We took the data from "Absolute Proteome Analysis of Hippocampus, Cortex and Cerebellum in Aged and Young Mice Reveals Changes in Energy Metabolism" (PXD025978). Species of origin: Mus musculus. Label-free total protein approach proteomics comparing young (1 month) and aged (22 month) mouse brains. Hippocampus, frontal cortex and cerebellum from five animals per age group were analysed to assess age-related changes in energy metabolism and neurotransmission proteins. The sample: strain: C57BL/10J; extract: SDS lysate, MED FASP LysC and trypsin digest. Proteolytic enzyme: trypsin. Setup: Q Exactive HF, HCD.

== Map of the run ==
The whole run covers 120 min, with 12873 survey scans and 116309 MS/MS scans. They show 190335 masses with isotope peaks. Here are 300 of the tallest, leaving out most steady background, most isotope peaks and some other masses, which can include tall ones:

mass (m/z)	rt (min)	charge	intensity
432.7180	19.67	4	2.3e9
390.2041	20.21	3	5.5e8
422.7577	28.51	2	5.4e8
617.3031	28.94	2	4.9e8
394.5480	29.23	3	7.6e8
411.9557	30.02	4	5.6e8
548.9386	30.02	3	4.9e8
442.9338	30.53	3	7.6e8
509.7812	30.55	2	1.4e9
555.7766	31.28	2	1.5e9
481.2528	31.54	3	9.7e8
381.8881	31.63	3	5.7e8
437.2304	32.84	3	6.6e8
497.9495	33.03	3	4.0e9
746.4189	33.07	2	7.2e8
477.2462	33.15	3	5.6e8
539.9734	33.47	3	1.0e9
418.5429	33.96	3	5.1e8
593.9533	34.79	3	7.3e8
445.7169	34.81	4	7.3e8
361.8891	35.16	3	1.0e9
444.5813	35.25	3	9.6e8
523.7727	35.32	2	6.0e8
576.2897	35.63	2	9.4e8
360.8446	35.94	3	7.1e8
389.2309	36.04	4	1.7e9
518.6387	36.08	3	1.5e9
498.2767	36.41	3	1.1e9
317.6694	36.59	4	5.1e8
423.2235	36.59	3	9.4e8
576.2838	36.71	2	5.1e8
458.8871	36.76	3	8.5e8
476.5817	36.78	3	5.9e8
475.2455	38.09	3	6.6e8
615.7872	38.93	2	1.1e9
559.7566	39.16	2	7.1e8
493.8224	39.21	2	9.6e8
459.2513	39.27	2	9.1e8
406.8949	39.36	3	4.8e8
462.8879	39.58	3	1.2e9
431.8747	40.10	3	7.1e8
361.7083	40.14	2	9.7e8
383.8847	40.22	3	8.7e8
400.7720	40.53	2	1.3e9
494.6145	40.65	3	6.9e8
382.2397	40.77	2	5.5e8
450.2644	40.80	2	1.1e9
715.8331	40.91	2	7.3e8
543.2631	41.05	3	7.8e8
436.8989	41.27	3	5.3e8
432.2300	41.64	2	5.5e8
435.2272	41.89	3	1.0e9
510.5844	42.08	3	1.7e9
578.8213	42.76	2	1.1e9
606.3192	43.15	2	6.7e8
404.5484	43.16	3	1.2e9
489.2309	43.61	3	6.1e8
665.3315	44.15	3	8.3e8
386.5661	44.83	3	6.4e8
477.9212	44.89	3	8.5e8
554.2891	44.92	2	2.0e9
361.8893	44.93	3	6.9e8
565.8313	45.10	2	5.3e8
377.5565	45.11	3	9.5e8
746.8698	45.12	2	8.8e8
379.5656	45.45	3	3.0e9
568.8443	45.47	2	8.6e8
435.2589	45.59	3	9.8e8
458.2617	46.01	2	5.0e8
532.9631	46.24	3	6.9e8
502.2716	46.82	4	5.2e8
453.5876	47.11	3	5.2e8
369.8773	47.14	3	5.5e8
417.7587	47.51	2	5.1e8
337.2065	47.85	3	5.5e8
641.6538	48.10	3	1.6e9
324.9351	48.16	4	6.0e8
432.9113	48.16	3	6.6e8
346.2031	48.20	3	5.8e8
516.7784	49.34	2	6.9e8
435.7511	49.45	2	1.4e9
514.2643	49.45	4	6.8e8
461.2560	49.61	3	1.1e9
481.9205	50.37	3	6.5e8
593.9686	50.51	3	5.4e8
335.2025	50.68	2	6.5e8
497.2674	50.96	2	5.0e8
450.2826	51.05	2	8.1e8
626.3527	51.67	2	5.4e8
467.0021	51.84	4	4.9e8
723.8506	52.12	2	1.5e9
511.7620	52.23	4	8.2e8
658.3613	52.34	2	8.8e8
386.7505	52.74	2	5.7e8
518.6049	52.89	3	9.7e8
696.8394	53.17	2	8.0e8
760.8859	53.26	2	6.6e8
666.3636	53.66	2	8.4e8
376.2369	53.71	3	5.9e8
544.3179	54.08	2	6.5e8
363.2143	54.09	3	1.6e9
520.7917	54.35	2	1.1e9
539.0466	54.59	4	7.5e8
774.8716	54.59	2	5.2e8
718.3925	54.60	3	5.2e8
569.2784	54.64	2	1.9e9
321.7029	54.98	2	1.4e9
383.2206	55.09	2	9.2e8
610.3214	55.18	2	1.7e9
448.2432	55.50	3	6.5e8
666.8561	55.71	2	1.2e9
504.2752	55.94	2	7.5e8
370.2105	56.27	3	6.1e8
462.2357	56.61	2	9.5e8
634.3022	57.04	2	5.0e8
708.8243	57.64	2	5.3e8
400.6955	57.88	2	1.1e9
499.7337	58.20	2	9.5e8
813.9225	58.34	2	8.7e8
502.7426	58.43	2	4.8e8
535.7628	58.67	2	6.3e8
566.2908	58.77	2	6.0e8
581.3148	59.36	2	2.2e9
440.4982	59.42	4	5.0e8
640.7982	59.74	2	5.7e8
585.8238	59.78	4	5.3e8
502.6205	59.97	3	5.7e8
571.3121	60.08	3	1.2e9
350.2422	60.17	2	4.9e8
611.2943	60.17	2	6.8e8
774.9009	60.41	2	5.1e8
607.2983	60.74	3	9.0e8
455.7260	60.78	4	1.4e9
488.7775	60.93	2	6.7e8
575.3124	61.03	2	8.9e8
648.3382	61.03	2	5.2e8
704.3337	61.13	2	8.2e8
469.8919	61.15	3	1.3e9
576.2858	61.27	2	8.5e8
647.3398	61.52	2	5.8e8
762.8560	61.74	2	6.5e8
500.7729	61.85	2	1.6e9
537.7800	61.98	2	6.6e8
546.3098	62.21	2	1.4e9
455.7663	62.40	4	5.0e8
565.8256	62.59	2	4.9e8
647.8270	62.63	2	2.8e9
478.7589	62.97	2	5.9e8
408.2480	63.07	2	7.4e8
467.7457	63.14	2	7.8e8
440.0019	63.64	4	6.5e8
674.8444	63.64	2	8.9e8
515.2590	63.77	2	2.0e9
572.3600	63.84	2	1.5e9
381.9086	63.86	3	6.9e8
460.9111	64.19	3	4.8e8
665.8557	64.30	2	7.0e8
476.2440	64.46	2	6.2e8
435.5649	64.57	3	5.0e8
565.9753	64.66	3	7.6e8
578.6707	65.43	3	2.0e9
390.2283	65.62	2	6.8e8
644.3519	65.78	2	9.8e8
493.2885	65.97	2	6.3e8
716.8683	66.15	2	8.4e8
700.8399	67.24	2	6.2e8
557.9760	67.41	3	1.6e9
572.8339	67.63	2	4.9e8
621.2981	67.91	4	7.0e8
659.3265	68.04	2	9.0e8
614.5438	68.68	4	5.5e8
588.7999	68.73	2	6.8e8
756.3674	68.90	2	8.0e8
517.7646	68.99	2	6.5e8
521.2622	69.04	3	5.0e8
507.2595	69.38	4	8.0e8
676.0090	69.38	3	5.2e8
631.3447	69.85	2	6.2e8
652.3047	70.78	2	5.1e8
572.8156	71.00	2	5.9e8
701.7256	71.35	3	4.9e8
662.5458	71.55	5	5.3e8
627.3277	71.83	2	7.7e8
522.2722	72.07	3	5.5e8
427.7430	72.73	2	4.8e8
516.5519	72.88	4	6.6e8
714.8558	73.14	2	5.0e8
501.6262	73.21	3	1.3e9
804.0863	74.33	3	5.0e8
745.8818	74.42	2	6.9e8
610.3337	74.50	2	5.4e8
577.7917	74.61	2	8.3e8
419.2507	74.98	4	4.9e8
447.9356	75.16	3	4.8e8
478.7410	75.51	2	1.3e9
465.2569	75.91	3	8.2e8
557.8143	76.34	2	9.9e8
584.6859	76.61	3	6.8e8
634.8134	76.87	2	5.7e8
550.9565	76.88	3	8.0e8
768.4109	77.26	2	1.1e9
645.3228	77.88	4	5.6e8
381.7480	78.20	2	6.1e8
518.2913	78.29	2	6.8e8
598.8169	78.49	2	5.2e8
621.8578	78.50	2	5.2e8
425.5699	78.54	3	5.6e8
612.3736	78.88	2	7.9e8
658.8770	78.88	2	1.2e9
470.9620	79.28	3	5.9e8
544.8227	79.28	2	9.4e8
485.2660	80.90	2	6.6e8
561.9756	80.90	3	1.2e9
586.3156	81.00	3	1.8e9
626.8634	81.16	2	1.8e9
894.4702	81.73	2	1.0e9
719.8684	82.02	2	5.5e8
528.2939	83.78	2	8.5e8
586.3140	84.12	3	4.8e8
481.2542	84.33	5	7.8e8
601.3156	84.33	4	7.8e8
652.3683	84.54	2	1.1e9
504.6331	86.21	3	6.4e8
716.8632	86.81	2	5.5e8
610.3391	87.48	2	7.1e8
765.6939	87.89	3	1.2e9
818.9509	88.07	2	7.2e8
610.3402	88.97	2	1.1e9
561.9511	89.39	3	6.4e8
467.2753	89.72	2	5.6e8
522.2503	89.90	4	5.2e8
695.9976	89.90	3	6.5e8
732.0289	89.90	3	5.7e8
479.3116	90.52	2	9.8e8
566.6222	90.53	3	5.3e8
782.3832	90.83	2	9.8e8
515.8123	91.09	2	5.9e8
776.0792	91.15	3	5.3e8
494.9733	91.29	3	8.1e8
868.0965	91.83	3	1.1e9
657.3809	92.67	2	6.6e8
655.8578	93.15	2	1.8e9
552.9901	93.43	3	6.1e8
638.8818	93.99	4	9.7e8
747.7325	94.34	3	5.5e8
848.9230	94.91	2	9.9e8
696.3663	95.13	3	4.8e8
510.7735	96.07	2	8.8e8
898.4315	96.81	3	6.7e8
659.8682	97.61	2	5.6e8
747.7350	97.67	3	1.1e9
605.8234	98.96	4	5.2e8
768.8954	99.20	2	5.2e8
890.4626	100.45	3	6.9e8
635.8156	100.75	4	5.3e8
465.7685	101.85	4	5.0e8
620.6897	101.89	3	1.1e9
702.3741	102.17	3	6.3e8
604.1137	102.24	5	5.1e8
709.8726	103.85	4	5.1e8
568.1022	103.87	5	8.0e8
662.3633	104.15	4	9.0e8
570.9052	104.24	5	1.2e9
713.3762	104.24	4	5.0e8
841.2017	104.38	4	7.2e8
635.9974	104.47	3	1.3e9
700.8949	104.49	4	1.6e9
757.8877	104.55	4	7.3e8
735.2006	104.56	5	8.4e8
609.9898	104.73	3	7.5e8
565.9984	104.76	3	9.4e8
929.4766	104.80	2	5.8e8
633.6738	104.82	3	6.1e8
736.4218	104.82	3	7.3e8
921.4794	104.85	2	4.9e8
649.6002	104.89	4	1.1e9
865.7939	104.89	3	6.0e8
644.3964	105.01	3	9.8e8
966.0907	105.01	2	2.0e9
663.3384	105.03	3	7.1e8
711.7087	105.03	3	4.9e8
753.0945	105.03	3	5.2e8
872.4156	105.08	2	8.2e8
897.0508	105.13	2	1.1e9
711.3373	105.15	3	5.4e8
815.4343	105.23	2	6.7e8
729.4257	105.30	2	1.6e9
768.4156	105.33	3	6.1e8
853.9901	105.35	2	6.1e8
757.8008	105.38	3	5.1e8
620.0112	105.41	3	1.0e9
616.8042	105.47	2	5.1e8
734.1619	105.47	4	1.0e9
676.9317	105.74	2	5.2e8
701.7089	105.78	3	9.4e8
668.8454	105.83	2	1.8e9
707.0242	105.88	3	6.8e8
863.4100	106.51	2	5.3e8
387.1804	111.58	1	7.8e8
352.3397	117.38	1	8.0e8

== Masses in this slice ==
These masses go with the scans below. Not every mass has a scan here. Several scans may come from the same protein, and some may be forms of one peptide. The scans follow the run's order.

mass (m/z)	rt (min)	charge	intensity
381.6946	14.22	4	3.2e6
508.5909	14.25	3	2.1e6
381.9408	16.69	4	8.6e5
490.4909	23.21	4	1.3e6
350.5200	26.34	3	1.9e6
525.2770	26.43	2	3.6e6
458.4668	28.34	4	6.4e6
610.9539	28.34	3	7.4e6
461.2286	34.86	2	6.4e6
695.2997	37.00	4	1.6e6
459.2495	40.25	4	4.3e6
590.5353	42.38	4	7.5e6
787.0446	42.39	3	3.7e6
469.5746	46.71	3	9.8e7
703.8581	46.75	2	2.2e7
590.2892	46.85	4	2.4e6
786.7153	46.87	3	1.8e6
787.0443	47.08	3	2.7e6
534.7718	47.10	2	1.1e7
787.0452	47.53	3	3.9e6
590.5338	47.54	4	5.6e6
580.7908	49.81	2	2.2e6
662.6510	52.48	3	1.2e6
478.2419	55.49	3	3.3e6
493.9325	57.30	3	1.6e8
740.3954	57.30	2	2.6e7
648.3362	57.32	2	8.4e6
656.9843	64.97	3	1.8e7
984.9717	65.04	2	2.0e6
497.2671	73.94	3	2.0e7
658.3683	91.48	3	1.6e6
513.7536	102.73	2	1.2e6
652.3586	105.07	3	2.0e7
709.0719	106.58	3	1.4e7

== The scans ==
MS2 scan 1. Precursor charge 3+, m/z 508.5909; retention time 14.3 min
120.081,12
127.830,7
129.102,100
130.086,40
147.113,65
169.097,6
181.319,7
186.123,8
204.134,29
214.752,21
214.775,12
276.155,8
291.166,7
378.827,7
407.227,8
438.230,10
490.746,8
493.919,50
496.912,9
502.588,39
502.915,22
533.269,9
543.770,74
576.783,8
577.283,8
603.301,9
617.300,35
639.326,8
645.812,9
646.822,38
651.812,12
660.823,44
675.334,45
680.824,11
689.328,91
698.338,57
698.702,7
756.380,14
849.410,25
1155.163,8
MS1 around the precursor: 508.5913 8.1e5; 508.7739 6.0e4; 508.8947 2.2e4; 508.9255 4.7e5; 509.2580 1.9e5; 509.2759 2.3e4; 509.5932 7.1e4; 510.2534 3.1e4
Assignment: TNRSPTRGSEFSGK - 99%
Protein: Receptor-type tyrosine-protein phosphatase zeta (Ptprz1, B9EKR1)
Assignments: 147.113 [y1]; 204.134 [y2]; 291.166 [y3]; 438.230 [y4]; 533.269 [y10 2+]; 576.783 [y11 2+]; 543.770 [b10 2+]; 617.300 [b11 2+]; 660.823 [b12 2+]; 689.328 [b13 2+]; 129.102 [y1-H2O]; 130.086 [y1-NH3]; 186.123 [y2-H2O]; 639.326 [b6-H2O]; 651.812 [b12-H2O 2+]; 502.588 [precursor-H2O 3+]; 502.915 [precursor-NH3 3+]; 120.081 [F immonium]; 577.283 [y11 2+ M+1]

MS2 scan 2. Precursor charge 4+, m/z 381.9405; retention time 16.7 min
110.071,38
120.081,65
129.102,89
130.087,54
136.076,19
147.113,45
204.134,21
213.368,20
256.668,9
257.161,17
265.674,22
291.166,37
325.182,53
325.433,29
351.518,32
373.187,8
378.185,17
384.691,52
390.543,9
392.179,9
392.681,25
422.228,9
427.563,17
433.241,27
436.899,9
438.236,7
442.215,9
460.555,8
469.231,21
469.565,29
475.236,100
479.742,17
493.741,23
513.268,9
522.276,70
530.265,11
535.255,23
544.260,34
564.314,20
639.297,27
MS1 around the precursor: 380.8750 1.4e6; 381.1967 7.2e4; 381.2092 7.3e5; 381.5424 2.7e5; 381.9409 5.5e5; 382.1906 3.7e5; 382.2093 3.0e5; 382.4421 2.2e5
Relative to scan 1, the neutral mass is about 0.98 Da heavier. The peaks in common include scan 1's y1, y2, y3 and y4. Moved by the same mass, divided by the ion's charge: scan 1's b10 2+ to 544.260.
Assignment: TN(deam)RSPTRGSEFSGK - 95%
Protein: Receptor-type tyrosine-protein phosphatase zeta (Ptprz1, B9EKR1)
Assignments: 147.113 [y1]; 204.134 [y2]; 291.166 [y3]; 438.236 [y4]; 436.899 [y12 3+]; 475.236 [y13 3+]; 373.187 [b3]; 479.742 [b9 2+]; 544.260 [b10 2+]; 129.102 [y1-H2O]; 130.087 [y1-NH3]; 535.255 [b10-H2O 2+]; 120.081 [F immonium]

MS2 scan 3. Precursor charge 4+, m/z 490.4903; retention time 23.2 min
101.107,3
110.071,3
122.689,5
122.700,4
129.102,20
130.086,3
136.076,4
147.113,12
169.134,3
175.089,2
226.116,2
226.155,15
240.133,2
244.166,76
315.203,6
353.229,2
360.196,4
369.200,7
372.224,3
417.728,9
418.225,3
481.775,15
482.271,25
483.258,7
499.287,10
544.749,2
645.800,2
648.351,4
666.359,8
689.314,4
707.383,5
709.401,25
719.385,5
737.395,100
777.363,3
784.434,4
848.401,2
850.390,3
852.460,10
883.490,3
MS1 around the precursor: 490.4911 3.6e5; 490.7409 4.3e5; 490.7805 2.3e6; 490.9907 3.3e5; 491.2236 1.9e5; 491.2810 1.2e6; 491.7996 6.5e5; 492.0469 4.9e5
Assignment: KEPQVSTTTHYNHMGTK - 90%
Protein: Receptor-type tyrosine-protein phosphatase zeta (Ptprz1, B9EKR1)
Assignments: 147.113 [y1]; 850.390 [y7]; 544.749 [y9 2+]; 645.800 [y11 2+]; 689.314 [y12 2+]; 483.258 [b4]; 129.102 [y1-H2O]; 130.086 [y1-NH3]; 240.133 [b2-H2O]; 101.107 [a1]; 110.071 [H immonium]; 136.076 [Y immonium]

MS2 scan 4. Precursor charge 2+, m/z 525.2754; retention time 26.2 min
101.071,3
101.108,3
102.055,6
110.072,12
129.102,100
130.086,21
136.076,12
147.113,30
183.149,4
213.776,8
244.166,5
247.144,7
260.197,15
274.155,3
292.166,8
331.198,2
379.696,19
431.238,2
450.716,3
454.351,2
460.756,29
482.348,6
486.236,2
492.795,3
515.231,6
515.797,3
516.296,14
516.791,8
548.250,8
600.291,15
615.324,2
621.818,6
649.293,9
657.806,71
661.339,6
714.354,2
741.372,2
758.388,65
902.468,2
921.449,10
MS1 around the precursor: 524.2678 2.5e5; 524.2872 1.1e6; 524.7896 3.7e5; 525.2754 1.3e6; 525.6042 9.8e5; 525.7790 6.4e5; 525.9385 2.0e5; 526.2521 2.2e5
Assignment: KYPICNSPK - 99%
Protein: Receptor-type tyrosine-protein phosphatase zeta (Ptprz1, B9EKR1)
Assignments: 147.113 [y1]; 244.166 [y2]; 331.198 [y3]; 548.250 [y5]; 661.339 [y6]; 758.388 [y7]; 379.696 [y7 2+]; 921.449 [y8]; 292.166 [b2]; 129.102 [y1-H2O]; 130.086 [y1-NH3]; 274.155 [b2-H2O]; 101.108 [a1]; 515.231 [PICNS internal]; 136.076 [Y immonium]

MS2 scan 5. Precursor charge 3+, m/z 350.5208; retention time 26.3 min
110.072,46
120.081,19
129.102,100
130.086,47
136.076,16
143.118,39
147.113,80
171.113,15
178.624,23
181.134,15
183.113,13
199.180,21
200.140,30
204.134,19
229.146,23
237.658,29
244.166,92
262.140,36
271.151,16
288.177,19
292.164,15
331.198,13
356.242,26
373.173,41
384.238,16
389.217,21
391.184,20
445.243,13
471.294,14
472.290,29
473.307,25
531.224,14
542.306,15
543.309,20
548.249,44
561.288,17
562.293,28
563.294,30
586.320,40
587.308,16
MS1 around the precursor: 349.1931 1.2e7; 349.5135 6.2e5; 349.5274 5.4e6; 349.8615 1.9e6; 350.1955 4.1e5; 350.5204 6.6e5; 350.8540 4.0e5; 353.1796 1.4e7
Same neutral mass as scan 4, in a different charge state and at about the same time. Recurring here: scan 4's b2, y1, y2, y3 and y5.
Assignment: KYPICNSPK - 99%
Protein: Receptor-type tyrosine-protein phosphatase zeta (Ptprz1, B9EKR1)
Assignments: 147.113 [y1]; 244.166 [y2]; 331.198 [y3]; 445.243 [y4]; 548.249 [y5]; 292.164 [b2]; 389.217 [b3]; 129.102 [y1-H2O]; 130.086 [y1-NH3]; 531.224 [y5-NH3]; 587.308 [b5-H2O]; 136.076 [Y immonium]

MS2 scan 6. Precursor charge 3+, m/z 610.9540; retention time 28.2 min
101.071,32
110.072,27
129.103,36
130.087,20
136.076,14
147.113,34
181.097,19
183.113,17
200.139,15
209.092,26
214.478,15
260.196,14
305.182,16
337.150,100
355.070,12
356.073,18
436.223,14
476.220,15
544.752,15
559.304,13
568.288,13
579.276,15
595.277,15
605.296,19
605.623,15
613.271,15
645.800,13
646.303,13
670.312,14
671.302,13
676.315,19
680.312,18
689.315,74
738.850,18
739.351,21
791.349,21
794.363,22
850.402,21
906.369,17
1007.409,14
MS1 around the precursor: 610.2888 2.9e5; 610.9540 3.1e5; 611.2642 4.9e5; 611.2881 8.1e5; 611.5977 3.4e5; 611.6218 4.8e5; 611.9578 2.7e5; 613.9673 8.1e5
Compared with scan 3, the neutral mass is about 128.09 Da lighter. Recurring here: that scan's y1, y9 2+, y11 2+ and y12 2+.
Assignment: EPQVSTTTHYNHMGTK - 99%
Protein: Receptor-type tyrosine-protein phosphatase zeta (Ptprz1, B9EKR1)
Assignments: 147.113 [y1]; 305.182 [y3]; 436.223 [y4]; 544.752 [y9 2+]; 595.277 [y10 2+]; 645.800 [y11 2+]; 689.315 [y12 2+]; 738.850 [y13 2+]; 129.103 [y1-H2O]; 130.087 [y1-NH3]; 680.312 [y12-H2O 2+]; 794.363 [y14-NH3 2+]; 209.092 [b2-H2O]; 337.150 [b3-H2O]; 101.071 [Q immonium]; 110.072 [H immonium]; 136.076 [Y immonium]; 646.303 [y11 2+ M+1]; 739.351 [y13 2+ M+1]

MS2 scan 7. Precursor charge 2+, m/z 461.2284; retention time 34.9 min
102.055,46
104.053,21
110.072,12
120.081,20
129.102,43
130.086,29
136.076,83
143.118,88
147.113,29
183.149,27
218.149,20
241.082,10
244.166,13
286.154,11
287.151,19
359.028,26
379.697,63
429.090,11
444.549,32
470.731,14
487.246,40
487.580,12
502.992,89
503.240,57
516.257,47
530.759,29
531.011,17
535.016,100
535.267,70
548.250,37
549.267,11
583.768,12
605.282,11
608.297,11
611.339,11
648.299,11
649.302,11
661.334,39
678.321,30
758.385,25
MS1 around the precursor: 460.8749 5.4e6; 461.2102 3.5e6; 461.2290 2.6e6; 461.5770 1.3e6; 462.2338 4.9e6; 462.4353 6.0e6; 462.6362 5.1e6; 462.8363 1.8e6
Compared with scan 4, the neutral mass is about 128.09 Da lighter. Recurring here: that scan's y1, y2, y5, y6, y7 and y7 2+.
Assignment: YPICNSPK - 99%
Protein: Receptor-type tyrosine-protein phosphatase zeta (Ptprz1, B9EKR1)
Assignments: 147.113 [y1]; 244.166 [y2]; 548.250 [y5]; 661.334 [y6]; 758.385 [y7]; 379.697 [y7 2+]; 129.102 [y1-H2O]; 130.086 [y1-NH3]; 136.076 [Y immonium]

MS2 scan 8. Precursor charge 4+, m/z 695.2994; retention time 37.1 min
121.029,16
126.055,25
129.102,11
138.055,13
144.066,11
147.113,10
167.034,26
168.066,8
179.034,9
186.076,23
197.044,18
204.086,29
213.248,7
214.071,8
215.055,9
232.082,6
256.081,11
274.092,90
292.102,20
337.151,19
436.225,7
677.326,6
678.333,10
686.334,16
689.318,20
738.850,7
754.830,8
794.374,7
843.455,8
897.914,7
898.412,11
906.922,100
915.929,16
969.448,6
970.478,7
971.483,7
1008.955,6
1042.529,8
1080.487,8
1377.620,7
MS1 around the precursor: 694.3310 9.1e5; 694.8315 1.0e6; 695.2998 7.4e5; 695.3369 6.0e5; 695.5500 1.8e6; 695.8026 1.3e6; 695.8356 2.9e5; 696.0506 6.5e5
Assignment: unassigned

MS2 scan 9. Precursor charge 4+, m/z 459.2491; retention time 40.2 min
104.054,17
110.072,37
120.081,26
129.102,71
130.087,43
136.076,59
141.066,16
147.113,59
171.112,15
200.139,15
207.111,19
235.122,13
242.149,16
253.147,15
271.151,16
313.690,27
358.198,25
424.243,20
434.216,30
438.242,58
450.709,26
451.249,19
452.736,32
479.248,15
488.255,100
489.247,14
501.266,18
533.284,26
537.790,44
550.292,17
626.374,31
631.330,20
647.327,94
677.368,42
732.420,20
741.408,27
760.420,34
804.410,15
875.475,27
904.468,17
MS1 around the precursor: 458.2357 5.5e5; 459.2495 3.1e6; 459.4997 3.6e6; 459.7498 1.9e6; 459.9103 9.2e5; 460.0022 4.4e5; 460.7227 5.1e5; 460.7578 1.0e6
Assignment: NRYVNIVAYDHSRVK - 99%
Protein: Receptor-type tyrosine-protein phosphatase zeta (Ptprz1, B9EKR1)
Assignments: 147.113 [y1]; 626.374 [y5]; 313.690 [y5 2+]; 741.408 [y6]; 904.468 [y7]; 452.736 [y7 2+]; 488.255 [y8 2+]; 537.790 [y9 2+]; 271.151 [b2]; 434.216 [b3]; 533.284 [b4]; 647.327 [b5]; 129.102 [y1-H2O]; 130.087 [y1-NH3]; 479.248 [y8-H2O 2+]; 171.112 [VA internal]; 110.072 [H immonium]; 136.076 [Y immonium]

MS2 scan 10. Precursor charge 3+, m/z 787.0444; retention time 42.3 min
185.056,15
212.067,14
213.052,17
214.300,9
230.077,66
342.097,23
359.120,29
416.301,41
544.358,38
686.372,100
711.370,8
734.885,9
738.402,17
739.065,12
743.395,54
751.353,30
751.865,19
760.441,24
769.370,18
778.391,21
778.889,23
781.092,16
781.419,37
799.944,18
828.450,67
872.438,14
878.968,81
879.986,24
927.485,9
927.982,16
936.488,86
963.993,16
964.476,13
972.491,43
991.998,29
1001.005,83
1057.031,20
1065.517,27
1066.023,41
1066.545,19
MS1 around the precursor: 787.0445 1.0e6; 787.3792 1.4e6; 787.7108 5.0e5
Assignment: DNEEDTGLNPGRDSVTN(deam)QIRK - 95%
Protein: Receptor-type tyrosine-protein phosphatase zeta (Ptprz1, B9EKR1)
Assignments: 416.301 [y3]; 544.358 [y4]; 760.441 [y6]; 686.372 [y12 2+]; 743.395 [y13 2+]; 799.944 [y14 2+]; 828.450 [y15 2+]; 878.968 [y16 2+]; 936.488 [y17 2+]; 1001.005 [y18 2+]; 1065.517 [y19 2+]; 230.077 [b2]; 359.120 [b3]; 734.885 [y13-NH3 2+]; 927.485 [y17-H2O 2+]; 927.982 [y17-NH3 2+]; 991.998 [y18-H2O 2+]; 1057.031 [y19-NH3 2+]; 212.067 [b2-H2O]; 213.052 [b2-NH3]; 342.097 [b3-NH3]; 1066.023 [y19 2+ M+1]

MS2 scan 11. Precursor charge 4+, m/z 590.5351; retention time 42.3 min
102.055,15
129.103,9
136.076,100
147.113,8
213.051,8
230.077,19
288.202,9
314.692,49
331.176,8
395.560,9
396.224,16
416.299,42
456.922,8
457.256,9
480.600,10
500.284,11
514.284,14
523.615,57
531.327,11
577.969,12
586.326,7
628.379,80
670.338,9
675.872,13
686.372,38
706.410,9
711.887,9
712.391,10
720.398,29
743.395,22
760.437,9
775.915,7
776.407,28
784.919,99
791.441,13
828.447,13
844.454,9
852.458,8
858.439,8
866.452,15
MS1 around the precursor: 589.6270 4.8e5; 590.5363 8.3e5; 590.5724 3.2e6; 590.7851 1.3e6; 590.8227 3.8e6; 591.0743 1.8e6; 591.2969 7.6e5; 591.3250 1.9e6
Same neutral mass as scan 10, at another charge and at about the same time. Shared peaks include that scan's b2, y3, y6, y12 2+, y13 2+ and y15 2+.
Assignment: DNEEDTGLNPGRDSVTN(deam)QIRK - 65%; alternatively DNEEDTGLNPGRDSVTNQ(deam)IRK - 15%
Positional isomers that this scan does not fully resolve.
Protein: Receptor-type tyrosine-protein phosphatase zeta (Ptprz1, B9EKR1)
Assignments, taking the likeliest candidate: 147.113 [y1]; 416.299 [y3]; 760.437 [y6]; 686.372 [y12 2+]; 743.395 [y13 2+]; 828.447 [y15 2+]; 230.077 [b2]; 129.103 [y1-H2O]; 213.051 [b2-NH3]; 102.055 [E immonium]

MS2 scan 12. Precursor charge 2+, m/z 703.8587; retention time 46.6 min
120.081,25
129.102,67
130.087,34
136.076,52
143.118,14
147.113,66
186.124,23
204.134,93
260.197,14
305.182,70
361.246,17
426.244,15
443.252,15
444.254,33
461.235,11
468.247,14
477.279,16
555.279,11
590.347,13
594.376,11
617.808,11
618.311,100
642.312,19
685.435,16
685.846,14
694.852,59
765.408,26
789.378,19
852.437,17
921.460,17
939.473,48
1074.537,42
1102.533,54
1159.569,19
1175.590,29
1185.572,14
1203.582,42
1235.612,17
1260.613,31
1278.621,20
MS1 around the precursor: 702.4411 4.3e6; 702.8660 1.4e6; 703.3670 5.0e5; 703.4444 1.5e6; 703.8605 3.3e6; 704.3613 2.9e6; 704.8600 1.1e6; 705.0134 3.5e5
Assignment: FSRQVFSSYTGK - 99%
Protein: Receptor-type tyrosine-protein phosphatase zeta (Ptprz1, B9EKR1)
Assignments: 147.113 [y1]; 204.134 [y2]; 305.182 [y3]; 468.247 [y4]; 555.279 [y5]; 642.312 [y6]; 789.378 [y7]; 765.408 [b6]; 852.437 [b7]; 939.473 [b8]; 1102.533 [b9]; 1203.582 [b10]; 1260.613 [b11]; 129.102 [y1-H2O]; 130.087 [y1-NH3]; 186.124 [y2-H2O]; 921.460 [b8-H2O]; 461.235 [b8-H2O 2+]; 1185.572 [b10-H2O]; 1074.537 [a9]; 1175.590 [a10]; 694.852 [precursor-H2O 2+]; 120.081 [F immonium]; 136.076 [Y immonium]

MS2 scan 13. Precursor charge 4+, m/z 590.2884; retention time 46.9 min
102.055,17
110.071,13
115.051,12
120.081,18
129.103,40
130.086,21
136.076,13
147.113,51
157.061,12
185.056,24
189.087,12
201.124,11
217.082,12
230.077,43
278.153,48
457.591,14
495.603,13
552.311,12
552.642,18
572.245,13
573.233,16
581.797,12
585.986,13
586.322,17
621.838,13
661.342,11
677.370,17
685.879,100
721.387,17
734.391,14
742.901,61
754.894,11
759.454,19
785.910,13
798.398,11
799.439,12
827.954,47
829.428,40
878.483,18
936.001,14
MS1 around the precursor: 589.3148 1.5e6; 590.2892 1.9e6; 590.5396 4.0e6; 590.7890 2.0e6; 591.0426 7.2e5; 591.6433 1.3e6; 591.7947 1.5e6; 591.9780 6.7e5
Against scan 10, the neutral mass is about 0.99 Da lighter. Shared peaks include scan 10's b2. Moved by the same mass, divided by the ion's charge: that scan's y6 to 759.454, y12 2+ to 685.879, y13 2+ to 742.901, y14 2+ to 799.439, y15 2+ to 827.954.
Assignment: DNEEDTGLNPGRDSVTNQIRK - 90%
Protein: Receptor-type tyrosine-protein phosphatase zeta (Ptprz1, B9EKR1)
Assignments: 147.113 [y1]; 759.454 [y6]; 685.879 [y12 2+]; 457.591 [y12 3+]; 742.901 [y13 2+]; 495.603 [y13 3+]; 799.439 [y14 2+]; 827.954 [y15 2+]; 552.311 [y15 3+]; 878.483 [y16 2+]; 585.986 [y16 3+]; 936.001 [y17 2+]; 230.077 [b2]; 129.103 [y1-H2O]; 130.086 [y1-NH3]; 677.370 [y12-NH3 2+]; 734.391 [y13-NH3 2+]; 189.087 [DT-CO internal]; 201.124 [VT internal]; 217.082 [DT internal]; 102.055 [E immonium]; 552.642 [y15 3+ M+1]; 586.322 [y16 3+ M+1]

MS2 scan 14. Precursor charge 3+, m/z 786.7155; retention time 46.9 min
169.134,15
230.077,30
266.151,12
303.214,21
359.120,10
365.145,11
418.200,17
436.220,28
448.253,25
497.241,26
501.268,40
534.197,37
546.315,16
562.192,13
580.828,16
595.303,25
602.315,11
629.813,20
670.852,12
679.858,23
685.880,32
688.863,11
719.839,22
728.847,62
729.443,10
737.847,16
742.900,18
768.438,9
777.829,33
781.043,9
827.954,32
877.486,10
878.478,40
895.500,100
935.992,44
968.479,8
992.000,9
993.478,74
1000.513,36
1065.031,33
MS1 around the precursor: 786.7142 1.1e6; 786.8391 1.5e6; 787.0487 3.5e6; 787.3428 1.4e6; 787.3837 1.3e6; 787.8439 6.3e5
Same neutral mass as scan 13, in a different charge state and at about the same time. Shared peaks include that scan's b2, y12 2+, y13 2+, y15 2+, y16 2+ and y17 2+.
Assignment: DNEEDTGLNPGRDSVTNQIRK - 90%
Protein: Receptor-type tyrosine-protein phosphatase zeta (Ptprz1, B9EKR1)
Assignments: 303.214 [y2]; 685.880 [y12 2+]; 742.900 [y13 2+]; 827.954 [y15 2+]; 878.478 [y16 2+]; 935.992 [y17 2+]; 1000.513 [y18 2+]; 1065.031 [y19 2+]; 230.077 [b2]; 359.120 [b3]; 992.000 [y18-NH3 2+]; 781.043 [precursor-NH3 3+]

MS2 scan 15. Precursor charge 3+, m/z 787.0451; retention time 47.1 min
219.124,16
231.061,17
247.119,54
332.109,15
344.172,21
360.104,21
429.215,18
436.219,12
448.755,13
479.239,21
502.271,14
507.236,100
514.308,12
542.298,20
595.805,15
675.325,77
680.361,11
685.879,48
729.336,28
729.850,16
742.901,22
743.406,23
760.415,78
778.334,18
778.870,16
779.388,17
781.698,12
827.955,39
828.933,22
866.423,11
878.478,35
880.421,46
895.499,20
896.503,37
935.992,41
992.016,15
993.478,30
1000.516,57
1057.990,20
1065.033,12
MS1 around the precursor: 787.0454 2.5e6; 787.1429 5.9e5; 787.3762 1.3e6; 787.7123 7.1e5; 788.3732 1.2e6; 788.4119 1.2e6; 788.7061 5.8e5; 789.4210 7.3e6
Relative to scan 14, this peptide measures about 0.99 Da heavier. Shared peaks include scan 14's y12 2+, y13 2+, y15 2+, y16 2+, y17 2+, y18 2+ and y19 2+. Shifted by that mass: that scan's b2 to 231.061, b3 to 360.104.
Assignment: DN(deam)EEDTGLNPGRDSVTNQIRK - 85%
Protein: Receptor-type tyrosine-protein phosphatase zeta (Ptprz1, B9EKR1)
Assignments: 685.879 [y12 2+]; 742.901 [y13 2+]; 827.955 [y15 2+]; 878.478 [y16 2+]; 935.992 [y17 2+]; 1000.516 [y18 2+]; 1065.033 [y19 2+]; 231.061 [b2]; 360.104 [b3]; 332.109 [a3]; 743.406 [y13 2+ M+1]

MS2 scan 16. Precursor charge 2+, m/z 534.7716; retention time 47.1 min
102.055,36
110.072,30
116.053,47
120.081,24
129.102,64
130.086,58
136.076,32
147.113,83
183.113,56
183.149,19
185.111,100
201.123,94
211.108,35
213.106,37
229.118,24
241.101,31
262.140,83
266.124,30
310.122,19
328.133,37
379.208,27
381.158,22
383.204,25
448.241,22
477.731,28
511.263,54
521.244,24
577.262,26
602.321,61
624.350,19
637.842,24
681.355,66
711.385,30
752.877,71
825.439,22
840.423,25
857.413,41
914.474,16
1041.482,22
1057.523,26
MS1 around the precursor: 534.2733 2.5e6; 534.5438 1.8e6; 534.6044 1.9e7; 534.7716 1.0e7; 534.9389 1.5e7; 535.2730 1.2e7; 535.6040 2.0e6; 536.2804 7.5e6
Assignment: no peptide assigned

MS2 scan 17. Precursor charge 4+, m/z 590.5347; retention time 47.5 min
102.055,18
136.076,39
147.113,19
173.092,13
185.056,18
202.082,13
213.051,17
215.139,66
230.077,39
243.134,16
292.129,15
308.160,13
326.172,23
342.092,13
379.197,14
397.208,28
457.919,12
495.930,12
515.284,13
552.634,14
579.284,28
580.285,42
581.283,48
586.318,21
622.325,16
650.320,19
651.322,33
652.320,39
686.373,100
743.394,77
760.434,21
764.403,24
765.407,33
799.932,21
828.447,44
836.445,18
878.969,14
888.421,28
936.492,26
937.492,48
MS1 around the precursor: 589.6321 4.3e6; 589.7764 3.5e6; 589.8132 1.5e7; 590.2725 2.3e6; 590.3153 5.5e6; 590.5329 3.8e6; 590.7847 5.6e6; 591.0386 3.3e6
The same neutral mass as scan 10, in a different charge state, but 5 min later. Shared peaks include that scan's b2, y6, y12 2+, y13 2+, y14 2+, y15 2+, y16 2+ and y17 2+.
Assignment: DNEEDTGLNPGRDSVTN(deam)QIRK - 75%; alternatively DNEEDTGLNPGRDSVTNQ(deam)IRK - 5%
Positional isomers that this scan does not fully resolve.
Protein: Receptor-type tyrosine-protein phosphatase zeta (Ptprz1, B9EKR1)
Assignments, taking the likeliest candidate: 147.113 [y1]; 760.434 [y6]; 686.373 [y12 2+]; 457.919 [y12 3+]; 743.394 [y13 2+]; 495.930 [y13 3+]; 799.932 [y14 2+]; 828.447 [y15 2+]; 552.634 [y15 3+]; 878.969 [y16 2+]; 586.318 [y16 3+]; 936.492 [y17 2+]; 230.077 [b2]; 213.051 [b2-NH3]; 342.092 [b3-NH3]; 202.082 [a2]; 102.055 [E immonium]

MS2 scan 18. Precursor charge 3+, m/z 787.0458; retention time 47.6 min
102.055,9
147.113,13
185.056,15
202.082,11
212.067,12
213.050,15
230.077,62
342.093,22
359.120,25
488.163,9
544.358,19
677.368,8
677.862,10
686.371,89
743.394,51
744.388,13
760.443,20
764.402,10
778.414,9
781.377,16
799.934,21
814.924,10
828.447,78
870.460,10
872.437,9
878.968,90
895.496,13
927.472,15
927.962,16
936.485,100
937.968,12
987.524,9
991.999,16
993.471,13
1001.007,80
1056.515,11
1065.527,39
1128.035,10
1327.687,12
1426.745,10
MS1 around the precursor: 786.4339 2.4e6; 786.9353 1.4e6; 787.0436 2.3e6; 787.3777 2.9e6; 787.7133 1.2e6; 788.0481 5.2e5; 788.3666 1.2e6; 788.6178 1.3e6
Same precursor as scan 10, but 5 min later. Recurring here: scan 10's y12 2+, y13 2+, y14 2+, y15 2+, y16 2+, y17 2+, y18 2+ and y19 2+.
Assignment: DNEEDTGLNPGRDSVTN(deam)QIRK - 98%
Protein: Receptor-type tyrosine-protein phosphatase zeta (Ptprz1, B9EKR1)
Assignments: 147.113 [y1]; 544.358 [y4]; 686.371 [y12 2+]; 743.394 [y13 2+]; 799.934 [y14 2+]; 828.447 [y15 2+]; 878.968 [y16 2+]; 936.485 [y17 2+]; 1001.007 [y18 2+]; 1065.527 [y19 2+]; 230.077 [b2]; 359.120 [b3]; 488.163 [b4]; 677.368 [y12-H2O 2+]; 677.862 [y12-NH3 2+]; 870.460 [y16-NH3 2+]; 927.472 [y17-H2O 2+]; 991.999 [y18-H2O 2+]; 1056.515 [y19-H2O 2+]; 212.067 [b2-H2O]; 213.050 [b2-NH3]; 342.093 [b3-NH3]; 202.082 [a2]; 102.055 [E immonium]

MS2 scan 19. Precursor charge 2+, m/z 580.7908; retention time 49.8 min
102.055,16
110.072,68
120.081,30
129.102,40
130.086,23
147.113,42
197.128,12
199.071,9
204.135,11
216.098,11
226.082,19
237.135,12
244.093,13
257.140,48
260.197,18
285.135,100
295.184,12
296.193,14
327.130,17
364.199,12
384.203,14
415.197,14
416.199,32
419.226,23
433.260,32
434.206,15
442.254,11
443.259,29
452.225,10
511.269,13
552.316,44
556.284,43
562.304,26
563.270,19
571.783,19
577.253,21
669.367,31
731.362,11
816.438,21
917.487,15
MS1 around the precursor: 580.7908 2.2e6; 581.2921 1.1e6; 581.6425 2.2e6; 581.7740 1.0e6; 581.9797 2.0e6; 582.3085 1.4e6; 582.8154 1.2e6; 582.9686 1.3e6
Assignment: ENTFIHNTGK - 99%
Protein: Receptor-type tyrosine-protein phosphatase zeta (Ptprz1, B9EKR1)
Assignments: 147.113 [y1]; 204.135 [y2]; 419.226 [y4]; 556.284 [y5]; 669.367 [y6]; 816.438 [y7]; 917.487 [y8]; 244.093 [b2]; 129.102 [y1-H2O]; 130.086 [y1-NH3]; 226.082 [b2-H2O]; 327.130 [b3-H2O]; 102.055 [a1]; 216.098 [a2]; 571.783 [precursor-H2O 2+]; 110.072 [H immonium]; 120.081 [F immonium]

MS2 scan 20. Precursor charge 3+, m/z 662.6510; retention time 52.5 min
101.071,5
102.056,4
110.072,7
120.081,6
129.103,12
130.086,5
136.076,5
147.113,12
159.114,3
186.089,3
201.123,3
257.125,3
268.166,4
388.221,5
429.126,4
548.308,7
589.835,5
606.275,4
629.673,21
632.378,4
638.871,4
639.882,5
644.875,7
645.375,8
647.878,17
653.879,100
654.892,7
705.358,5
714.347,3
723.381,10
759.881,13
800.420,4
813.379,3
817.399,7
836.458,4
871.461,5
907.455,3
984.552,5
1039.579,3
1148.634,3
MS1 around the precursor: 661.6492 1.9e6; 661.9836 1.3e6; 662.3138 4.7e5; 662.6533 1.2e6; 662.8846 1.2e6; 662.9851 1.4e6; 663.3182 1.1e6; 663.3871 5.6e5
Assignment: EDSDIQM(ox)GSAVLPHTPGSK as its M+1 isotope - 60%
Protein: Receptor-type tyrosine-protein phosphatase zeta (Ptprz1, B9EKR1), if the peptide is right
Assignments: 147.113 [y1]; 388.221 [y4]; 723.381 [y7]; 836.458 [y8]; 129.103 [y1-H2O]; 130.086 [y1-NH3]; 705.358 [y7-H2O]; 429.126 [b4-H2O]; 102.056 [a1]; 101.071 [Q immonium]; 110.072 [H immonium]

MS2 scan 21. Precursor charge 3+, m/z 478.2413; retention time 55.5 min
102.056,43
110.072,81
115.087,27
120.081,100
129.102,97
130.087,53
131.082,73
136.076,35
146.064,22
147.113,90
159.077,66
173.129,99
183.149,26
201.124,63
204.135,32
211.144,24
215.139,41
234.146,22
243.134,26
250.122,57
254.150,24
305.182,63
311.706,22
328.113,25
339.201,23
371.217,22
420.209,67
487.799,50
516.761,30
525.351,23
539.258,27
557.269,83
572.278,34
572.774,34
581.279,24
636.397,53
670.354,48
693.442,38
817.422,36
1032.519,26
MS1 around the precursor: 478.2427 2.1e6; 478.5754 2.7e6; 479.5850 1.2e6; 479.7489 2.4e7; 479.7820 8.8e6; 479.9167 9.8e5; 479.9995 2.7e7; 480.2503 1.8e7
Assignment: ASLENTFIHN(deam)TGK - 99%
Protein: Receptor-type tyrosine-protein phosphatase zeta (Ptprz1, B9EKR1)
Assignments: 147.113 [y1]; 204.135 [y2]; 305.182 [y3]; 420.209 [y4]; 557.269 [y5]; 670.354 [y6]; 817.422 [y7]; 1032.519 [y9]; 516.761 [y9 2+]; 581.279 [y10 2+]; 159.077 [b2]; 129.102 [y1-H2O]; 130.087 [y1-NH3]; 539.258 [y5-H2O]; 572.278 [y10-H2O 2+]; 254.150 [b3-H2O]; 131.082 [a2]; 173.129 [SL-CO internal]; 201.124 [SL internal]; 215.139 [LE-CO internal]; 243.134 [LE internal]; 102.056 [E immonium]; 110.072 [H immonium]; 120.081 [F immonium]; 572.774 [y10-H2O 2+ M+1]

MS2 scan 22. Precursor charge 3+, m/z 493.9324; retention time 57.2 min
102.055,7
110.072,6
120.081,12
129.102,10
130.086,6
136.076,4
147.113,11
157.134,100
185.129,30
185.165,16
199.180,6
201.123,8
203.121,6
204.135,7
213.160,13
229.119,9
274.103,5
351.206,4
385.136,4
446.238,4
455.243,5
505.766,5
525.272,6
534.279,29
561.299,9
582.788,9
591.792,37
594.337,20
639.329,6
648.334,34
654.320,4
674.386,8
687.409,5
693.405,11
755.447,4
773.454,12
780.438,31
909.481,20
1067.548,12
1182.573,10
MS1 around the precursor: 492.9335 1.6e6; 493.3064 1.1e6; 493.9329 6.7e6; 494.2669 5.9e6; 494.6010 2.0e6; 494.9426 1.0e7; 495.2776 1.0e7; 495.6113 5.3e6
Assignment: AIIDGTESVSRFGK - 99%
Protein: Receptor-type tyrosine-protein phosphatase zeta (Ptprz1, B9EKR1)
Assignments: 147.113 [y1]; 204.135 [y2]; 351.206 [y3]; 594.337 [y5]; 693.405 [y6]; 780.438 [y7]; 909.481 [y8]; 455.243 [y8 2+]; 505.766 [y9 2+]; 1067.548 [y10]; 534.279 [y10 2+]; 1182.573 [y11]; 591.792 [y11 2+]; 648.334 [y12 2+]; 185.129 [b2]; 129.102 [y1-H2O]; 130.086 [y1-NH3]; 446.238 [y8-H2O 2+]; 525.272 [y10-H2O 2+]; 582.788 [y11-H2O 2+]; 639.329 [y12-H2O 2+]; 157.134 [a2]; 201.123 [ID-CO internal]; 229.119 [ID internal]; 274.103 [DGT internal]; 102.055 [E immonium]; 120.081 [F immonium]

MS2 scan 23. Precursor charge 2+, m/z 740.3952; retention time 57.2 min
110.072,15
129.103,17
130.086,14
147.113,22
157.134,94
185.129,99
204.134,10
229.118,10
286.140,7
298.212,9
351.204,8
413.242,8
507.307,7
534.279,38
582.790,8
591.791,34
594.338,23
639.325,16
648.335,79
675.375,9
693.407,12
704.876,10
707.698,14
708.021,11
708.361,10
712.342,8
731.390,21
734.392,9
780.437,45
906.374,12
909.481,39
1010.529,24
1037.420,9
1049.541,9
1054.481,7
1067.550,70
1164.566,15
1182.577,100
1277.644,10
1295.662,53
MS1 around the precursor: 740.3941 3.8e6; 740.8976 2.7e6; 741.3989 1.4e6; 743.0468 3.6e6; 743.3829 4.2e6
The same neutral mass as scan 22, in a different charge state and at about the same time. Shared peaks include that scan's y6, y7, y8, y10, y10 2+, y11, y11 2+ and y12 2+.
Assignment: AIIDGTESVSRFGK - 99%
Protein: Receptor-type tyrosine-protein phosphatase zeta (Ptprz1, B9EKR1)
Assignments: 147.113 [y1]; 204.134 [y2]; 351.204 [y3]; 507.307 [y4]; 594.338 [y5]; 693.407 [y6]; 780.437 [y7]; 909.481 [y8]; 1010.529 [y9]; 1067.550 [y10]; 534.279 [y10 2+]; 1182.577 [y11]; 591.791 [y11 2+]; 1295.662 [y12]; 648.335 [y12 2+]; 704.876 [y13 2+]; 185.129 [b2]; 298.212 [b3]; 413.242 [b4]; 129.103 [y1-H2O]; 130.086 [y1-NH3]; 1049.541 [y10-H2O]; 1164.566 [y11-H2O]; 582.790 [y11-H2O 2+]; 1277.644 [y12-H2O]; 639.325 [y12-H2O 2+]; 157.134 [a2]; 731.390 [precursor-H2O 2+]; 229.118 [ID internal]; 286.140 [IDG internal]

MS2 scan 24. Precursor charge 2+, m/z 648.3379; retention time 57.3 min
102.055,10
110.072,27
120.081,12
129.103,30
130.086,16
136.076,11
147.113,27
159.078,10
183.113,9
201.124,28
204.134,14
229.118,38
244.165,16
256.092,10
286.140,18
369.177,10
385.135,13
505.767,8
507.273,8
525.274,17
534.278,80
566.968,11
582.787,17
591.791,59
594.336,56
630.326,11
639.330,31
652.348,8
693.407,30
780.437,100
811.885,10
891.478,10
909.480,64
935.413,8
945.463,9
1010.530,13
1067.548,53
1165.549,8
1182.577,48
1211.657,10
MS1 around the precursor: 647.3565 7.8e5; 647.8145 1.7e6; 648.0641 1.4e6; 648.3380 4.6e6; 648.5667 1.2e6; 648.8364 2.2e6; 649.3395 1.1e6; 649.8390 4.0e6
Against scan 22, this peptide measures about 184.11 Da lighter. The two peak together, so the shorter may have broken off the longer in the ion source. Shared peaks include that scan's y6, y7, y8, y9 2+, y10, y10 2+, y11 and y11 2+.
Assignment: IDGTESVSRFGK - 99%
Protein: Receptor-type tyrosine-protein phosphatase zeta (Ptprz1, B9EKR1)
Assignments: 147.113 [y1]; 204.134 [y2]; 594.336 [y5]; 693.407 [y6]; 780.437 [y7]; 909.480 [y8]; 1010.530 [y9]; 505.767 [y9 2+]; 1067.548 [y10]; 534.278 [y10 2+]; 1182.577 [y11]; 591.791 [y11 2+]; 229.118 [b2]; 286.140 [b3]; 945.463 [b9]; 129.103 [y1-H2O]; 130.086 [y1-NH3]; 891.478 [y8-H2O]; 525.274 [y10-H2O 2+]; 1165.549 [y11-NH3]; 582.787 [y11-H2O 2+]; 369.177 [b4-H2O]; 201.124 [a2]; 639.330 [precursor-H2O 2+]; 159.078 [GT internal]; 102.055 [E immonium]; 120.081 [F immonium]

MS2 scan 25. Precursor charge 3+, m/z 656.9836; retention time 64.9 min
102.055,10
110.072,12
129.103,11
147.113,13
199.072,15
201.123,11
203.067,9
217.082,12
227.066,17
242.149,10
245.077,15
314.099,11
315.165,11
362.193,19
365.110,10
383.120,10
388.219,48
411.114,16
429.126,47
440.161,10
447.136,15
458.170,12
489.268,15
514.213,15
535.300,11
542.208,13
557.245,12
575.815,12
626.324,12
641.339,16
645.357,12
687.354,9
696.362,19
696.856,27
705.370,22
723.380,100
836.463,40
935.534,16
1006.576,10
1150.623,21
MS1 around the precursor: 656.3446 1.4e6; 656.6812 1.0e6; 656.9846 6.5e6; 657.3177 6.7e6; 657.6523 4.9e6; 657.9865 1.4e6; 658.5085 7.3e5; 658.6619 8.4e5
Assignment: EDSDIQMGSAVLPHTPGSK - 99%
Protein: Receptor-type tyrosine-protein phosphatase zeta (Ptprz1, B9EKR1)
Assignments: 147.113 [y1]; 388.219 [y4]; 489.268 [y5]; 626.324 [y6]; 723.380 [y7]; 362.193 [y7 2+]; 836.463 [y8]; 935.534 [y9]; 1006.576 [y10]; 1150.623 [y12]; 575.815 [y12 2+]; 641.339 [y13 2+]; 705.370 [y14 2+]; 245.077 [b2]; 447.136 [b4]; 129.103 [y1-H2O]; 696.362 [y14-H2O 2+]; 696.856 [y14-NH3 2+]; 227.066 [b2-H2O]; 314.099 [b3-H2O]; 429.126 [b4-H2O]; 542.208 [b5-H2O]; 102.055 [a1]; 217.082 [a2]; 203.067 [DS internal]; 242.149 [IQ internal]; 315.165 [GSAV internal]; 110.072 [H immonium]

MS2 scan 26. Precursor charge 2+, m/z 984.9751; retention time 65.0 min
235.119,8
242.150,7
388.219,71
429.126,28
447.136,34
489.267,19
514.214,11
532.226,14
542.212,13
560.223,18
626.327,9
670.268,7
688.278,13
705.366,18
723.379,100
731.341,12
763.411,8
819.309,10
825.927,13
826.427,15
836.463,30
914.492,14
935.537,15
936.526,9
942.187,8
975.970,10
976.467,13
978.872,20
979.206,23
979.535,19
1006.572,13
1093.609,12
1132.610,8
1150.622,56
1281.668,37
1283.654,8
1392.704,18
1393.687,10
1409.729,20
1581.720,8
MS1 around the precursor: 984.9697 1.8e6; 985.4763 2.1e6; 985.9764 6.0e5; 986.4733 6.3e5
The same neutral mass as scan 25, in a different charge state and at about the same time. Recurring here: that scan's y5, y6, y7, y8, y9, y10, y12 and y14 2+.
Assignment: EDSDIQMGSAVLPHTPGSK - 99%
Protein: Receptor-type tyrosine-protein phosphatase zeta (Ptprz1, B9EKR1)
Assignments: 388.219 [y4]; 489.267 [y5]; 626.327 [y6]; 723.379 [y7]; 836.463 [y8]; 935.537 [y9]; 1006.572 [y10]; 1093.609 [y11]; 1150.622 [y12]; 1281.668 [y13]; 1409.729 [y14]; 705.366 [y14 2+]; 447.136 [b4]; 560.223 [b5]; 688.278 [b6]; 1581.720 [b15]; 1132.610 [y12-H2O]; 1392.704 [y14-NH3]; 429.126 [b4-H2O]; 542.212 [b5-H2O]; 670.268 [b6-H2O]; 532.226 [a5]; 975.970 [precursor-H2O 2+]; 976.467 [precursor-NH3 2+]; 235.119 [PH internal]; 242.150 [IQ internal]

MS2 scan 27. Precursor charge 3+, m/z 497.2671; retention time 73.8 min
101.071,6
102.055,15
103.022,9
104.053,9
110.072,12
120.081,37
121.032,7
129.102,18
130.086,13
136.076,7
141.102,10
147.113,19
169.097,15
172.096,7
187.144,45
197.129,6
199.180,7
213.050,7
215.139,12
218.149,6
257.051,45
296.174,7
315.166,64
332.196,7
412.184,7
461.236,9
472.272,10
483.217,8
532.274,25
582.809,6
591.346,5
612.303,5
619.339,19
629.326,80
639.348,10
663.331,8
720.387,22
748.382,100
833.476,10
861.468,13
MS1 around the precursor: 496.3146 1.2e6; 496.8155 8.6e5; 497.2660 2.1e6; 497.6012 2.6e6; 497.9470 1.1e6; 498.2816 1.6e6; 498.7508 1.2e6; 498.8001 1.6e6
Assignment: none found

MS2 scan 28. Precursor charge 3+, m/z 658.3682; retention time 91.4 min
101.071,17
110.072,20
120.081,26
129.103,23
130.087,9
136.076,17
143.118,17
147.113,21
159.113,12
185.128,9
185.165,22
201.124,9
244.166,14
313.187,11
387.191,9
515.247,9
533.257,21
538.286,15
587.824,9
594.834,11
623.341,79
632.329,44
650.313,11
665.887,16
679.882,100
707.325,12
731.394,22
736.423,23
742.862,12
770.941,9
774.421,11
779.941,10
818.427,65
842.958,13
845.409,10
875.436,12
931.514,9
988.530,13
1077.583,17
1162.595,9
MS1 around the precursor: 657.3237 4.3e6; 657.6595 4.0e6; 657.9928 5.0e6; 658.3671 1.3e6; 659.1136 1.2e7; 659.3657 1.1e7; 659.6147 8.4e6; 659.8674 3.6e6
Assignment: IAQLFSISPHQISQIYK - 90%
Protein: Alpha-globin transcription factor CP2 (Tfcp2, Q9ERA0)
Assignments: 147.113 [y1]; 774.421 [y13 2+]; 185.128 [b2]; 313.187 [b3]; 129.103 [y1-H2O]; 130.087 [y1-NH3]; 1077.583 [b10-NH3]; 101.071 [Q immonium]; 110.072 [H immonium]; 120.081 [F immonium]; 136.076 [Y immonium]
Another precursor seems to contribute: AVDHINSRIAPALISSGISVVEQEK, charge 4, m/z 659.11; its peaks: 533.257 [y4]; 632.329 [y5]; 731.394 [y6]; 818.427 [y7]; 931.514 [y8]; 988.530 [y9]; 1162.595 [y11]

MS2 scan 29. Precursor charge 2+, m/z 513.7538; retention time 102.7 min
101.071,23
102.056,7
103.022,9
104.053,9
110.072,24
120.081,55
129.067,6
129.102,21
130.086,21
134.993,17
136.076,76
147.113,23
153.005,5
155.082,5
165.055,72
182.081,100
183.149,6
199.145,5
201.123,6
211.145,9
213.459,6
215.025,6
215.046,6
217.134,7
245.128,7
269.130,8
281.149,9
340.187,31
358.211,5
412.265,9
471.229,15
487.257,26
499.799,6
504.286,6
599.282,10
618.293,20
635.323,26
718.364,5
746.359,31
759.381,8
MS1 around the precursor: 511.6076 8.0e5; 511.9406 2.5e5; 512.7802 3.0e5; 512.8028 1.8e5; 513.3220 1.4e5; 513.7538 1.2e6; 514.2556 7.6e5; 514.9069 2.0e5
Assignment: FPLEMQVY - 99%
Protein: Receptor-type tyrosine-protein phosphatase zeta (Ptprz1, B9EKR1)
Assignments: 182.081 [y1]; 281.149 [y2]; 245.128 [b2]; 358.211 [b3]; 487.257 [b4]; 618.293 [b5]; 746.359 [b6]; 217.134 [a2]; 183.149 [PL-CO internal]; 211.145 [PL internal]; 340.187 [PLE internal]; 471.229 [PLEM internal]; 599.282 [PLEMQ internal]; 101.071 [Q immonium]; 102.056 [E immonium]; 104.053 [M immonium]; 120.081 [F immonium]; 136.076 [Y immonium]

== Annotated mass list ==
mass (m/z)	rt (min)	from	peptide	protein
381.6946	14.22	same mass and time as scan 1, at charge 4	TNRSPTRGSEFSGK	Ptprz1
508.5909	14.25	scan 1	TNRSPTRGSEFSGK	Ptprz1
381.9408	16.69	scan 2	TN(deam)RSPTRGSEFSGK	Ptprz1
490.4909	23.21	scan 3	KEPQVSTTTHYNHMGTK	Ptprz1
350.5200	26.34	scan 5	KYPICNSPK	Ptprz1
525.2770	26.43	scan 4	KYPICNSPK	Ptprz1
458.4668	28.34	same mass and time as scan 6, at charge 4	EPQVSTTTHYNHMGTK	Ptprz1
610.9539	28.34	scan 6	EPQVSTTTHYNHMGTK	Ptprz1
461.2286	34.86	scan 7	YPICNSPK	Ptprz1
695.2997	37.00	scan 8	unknown	-
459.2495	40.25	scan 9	NRYVNIVAYDHSRVK	Ptprz1
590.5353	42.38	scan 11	DNEEDTGLNPGRDSVTN(deam)QIRK (site uncertain)	Ptprz1
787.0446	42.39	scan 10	DNEEDTGLNPGRDSVTN(deam)QIRK	Ptprz1
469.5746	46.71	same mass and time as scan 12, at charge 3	FSRQVFSSYTGK	Ptprz1
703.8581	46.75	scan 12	FSRQVFSSYTGK	Ptprz1
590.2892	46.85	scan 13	DNEEDTGLNPGRDSVTNQIRK	Ptprz1
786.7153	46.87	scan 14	DNEEDTGLNPGRDSVTNQIRK	Ptprz1
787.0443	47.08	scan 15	DN(deam)EEDTGLNPGRDSVTNQIRK	Ptprz1
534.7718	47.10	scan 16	unknown	-
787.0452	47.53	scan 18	DNEEDTGLNPGRDSVTN(deam)QIRK	Ptprz1
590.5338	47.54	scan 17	DNEEDTGLNPGRDSVTN(deam)QIRK (site uncertain)	Ptprz1
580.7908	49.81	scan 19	ENTFIHNTGK	Ptprz1
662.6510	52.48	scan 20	EDSDIQM(ox)GSAVLPHTPGSK as its M+1 isotope (uncertain)	Ptprz1, if the peptide is right
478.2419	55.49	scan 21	ASLENTFIHN(deam)TGK	Ptprz1
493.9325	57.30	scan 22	AIIDGTESVSRFGK	Ptprz1
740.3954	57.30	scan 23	AIIDGTESVSRFGK	Ptprz1
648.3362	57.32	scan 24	IDGTESVSRFGK	Ptprz1
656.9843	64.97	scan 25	EDSDIQMGSAVLPHTPGSK	Ptprz1
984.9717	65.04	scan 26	EDSDIQMGSAVLPHTPGSK	Ptprz1
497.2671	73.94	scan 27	unknown	-
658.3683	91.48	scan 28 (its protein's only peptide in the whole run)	IAQLFSISPHQISQIYK	Tfcp2 (rests on one peptide)
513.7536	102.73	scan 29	FPLEMQVY	Ptprz1
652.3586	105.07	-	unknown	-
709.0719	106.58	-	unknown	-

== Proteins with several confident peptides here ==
- Scans 1, 2, 3, 4, 5, 6, 7, 9, 10, 11, 12, 13, 14, 15, 17, 18, 19, 21, 22, 23, 24, 25, 26 and 29: 14 peptides of Receptor-type tyrosine-protein phosphatase zeta (Ptprz1, B9EKR1). These scans cover residues 52-60, 88-100, 149-156, 195-208, 292-303, 436-473, 479-492, 1517-1535 and 1751-1765 of its 2312 residues. Scan 20 may belong here too.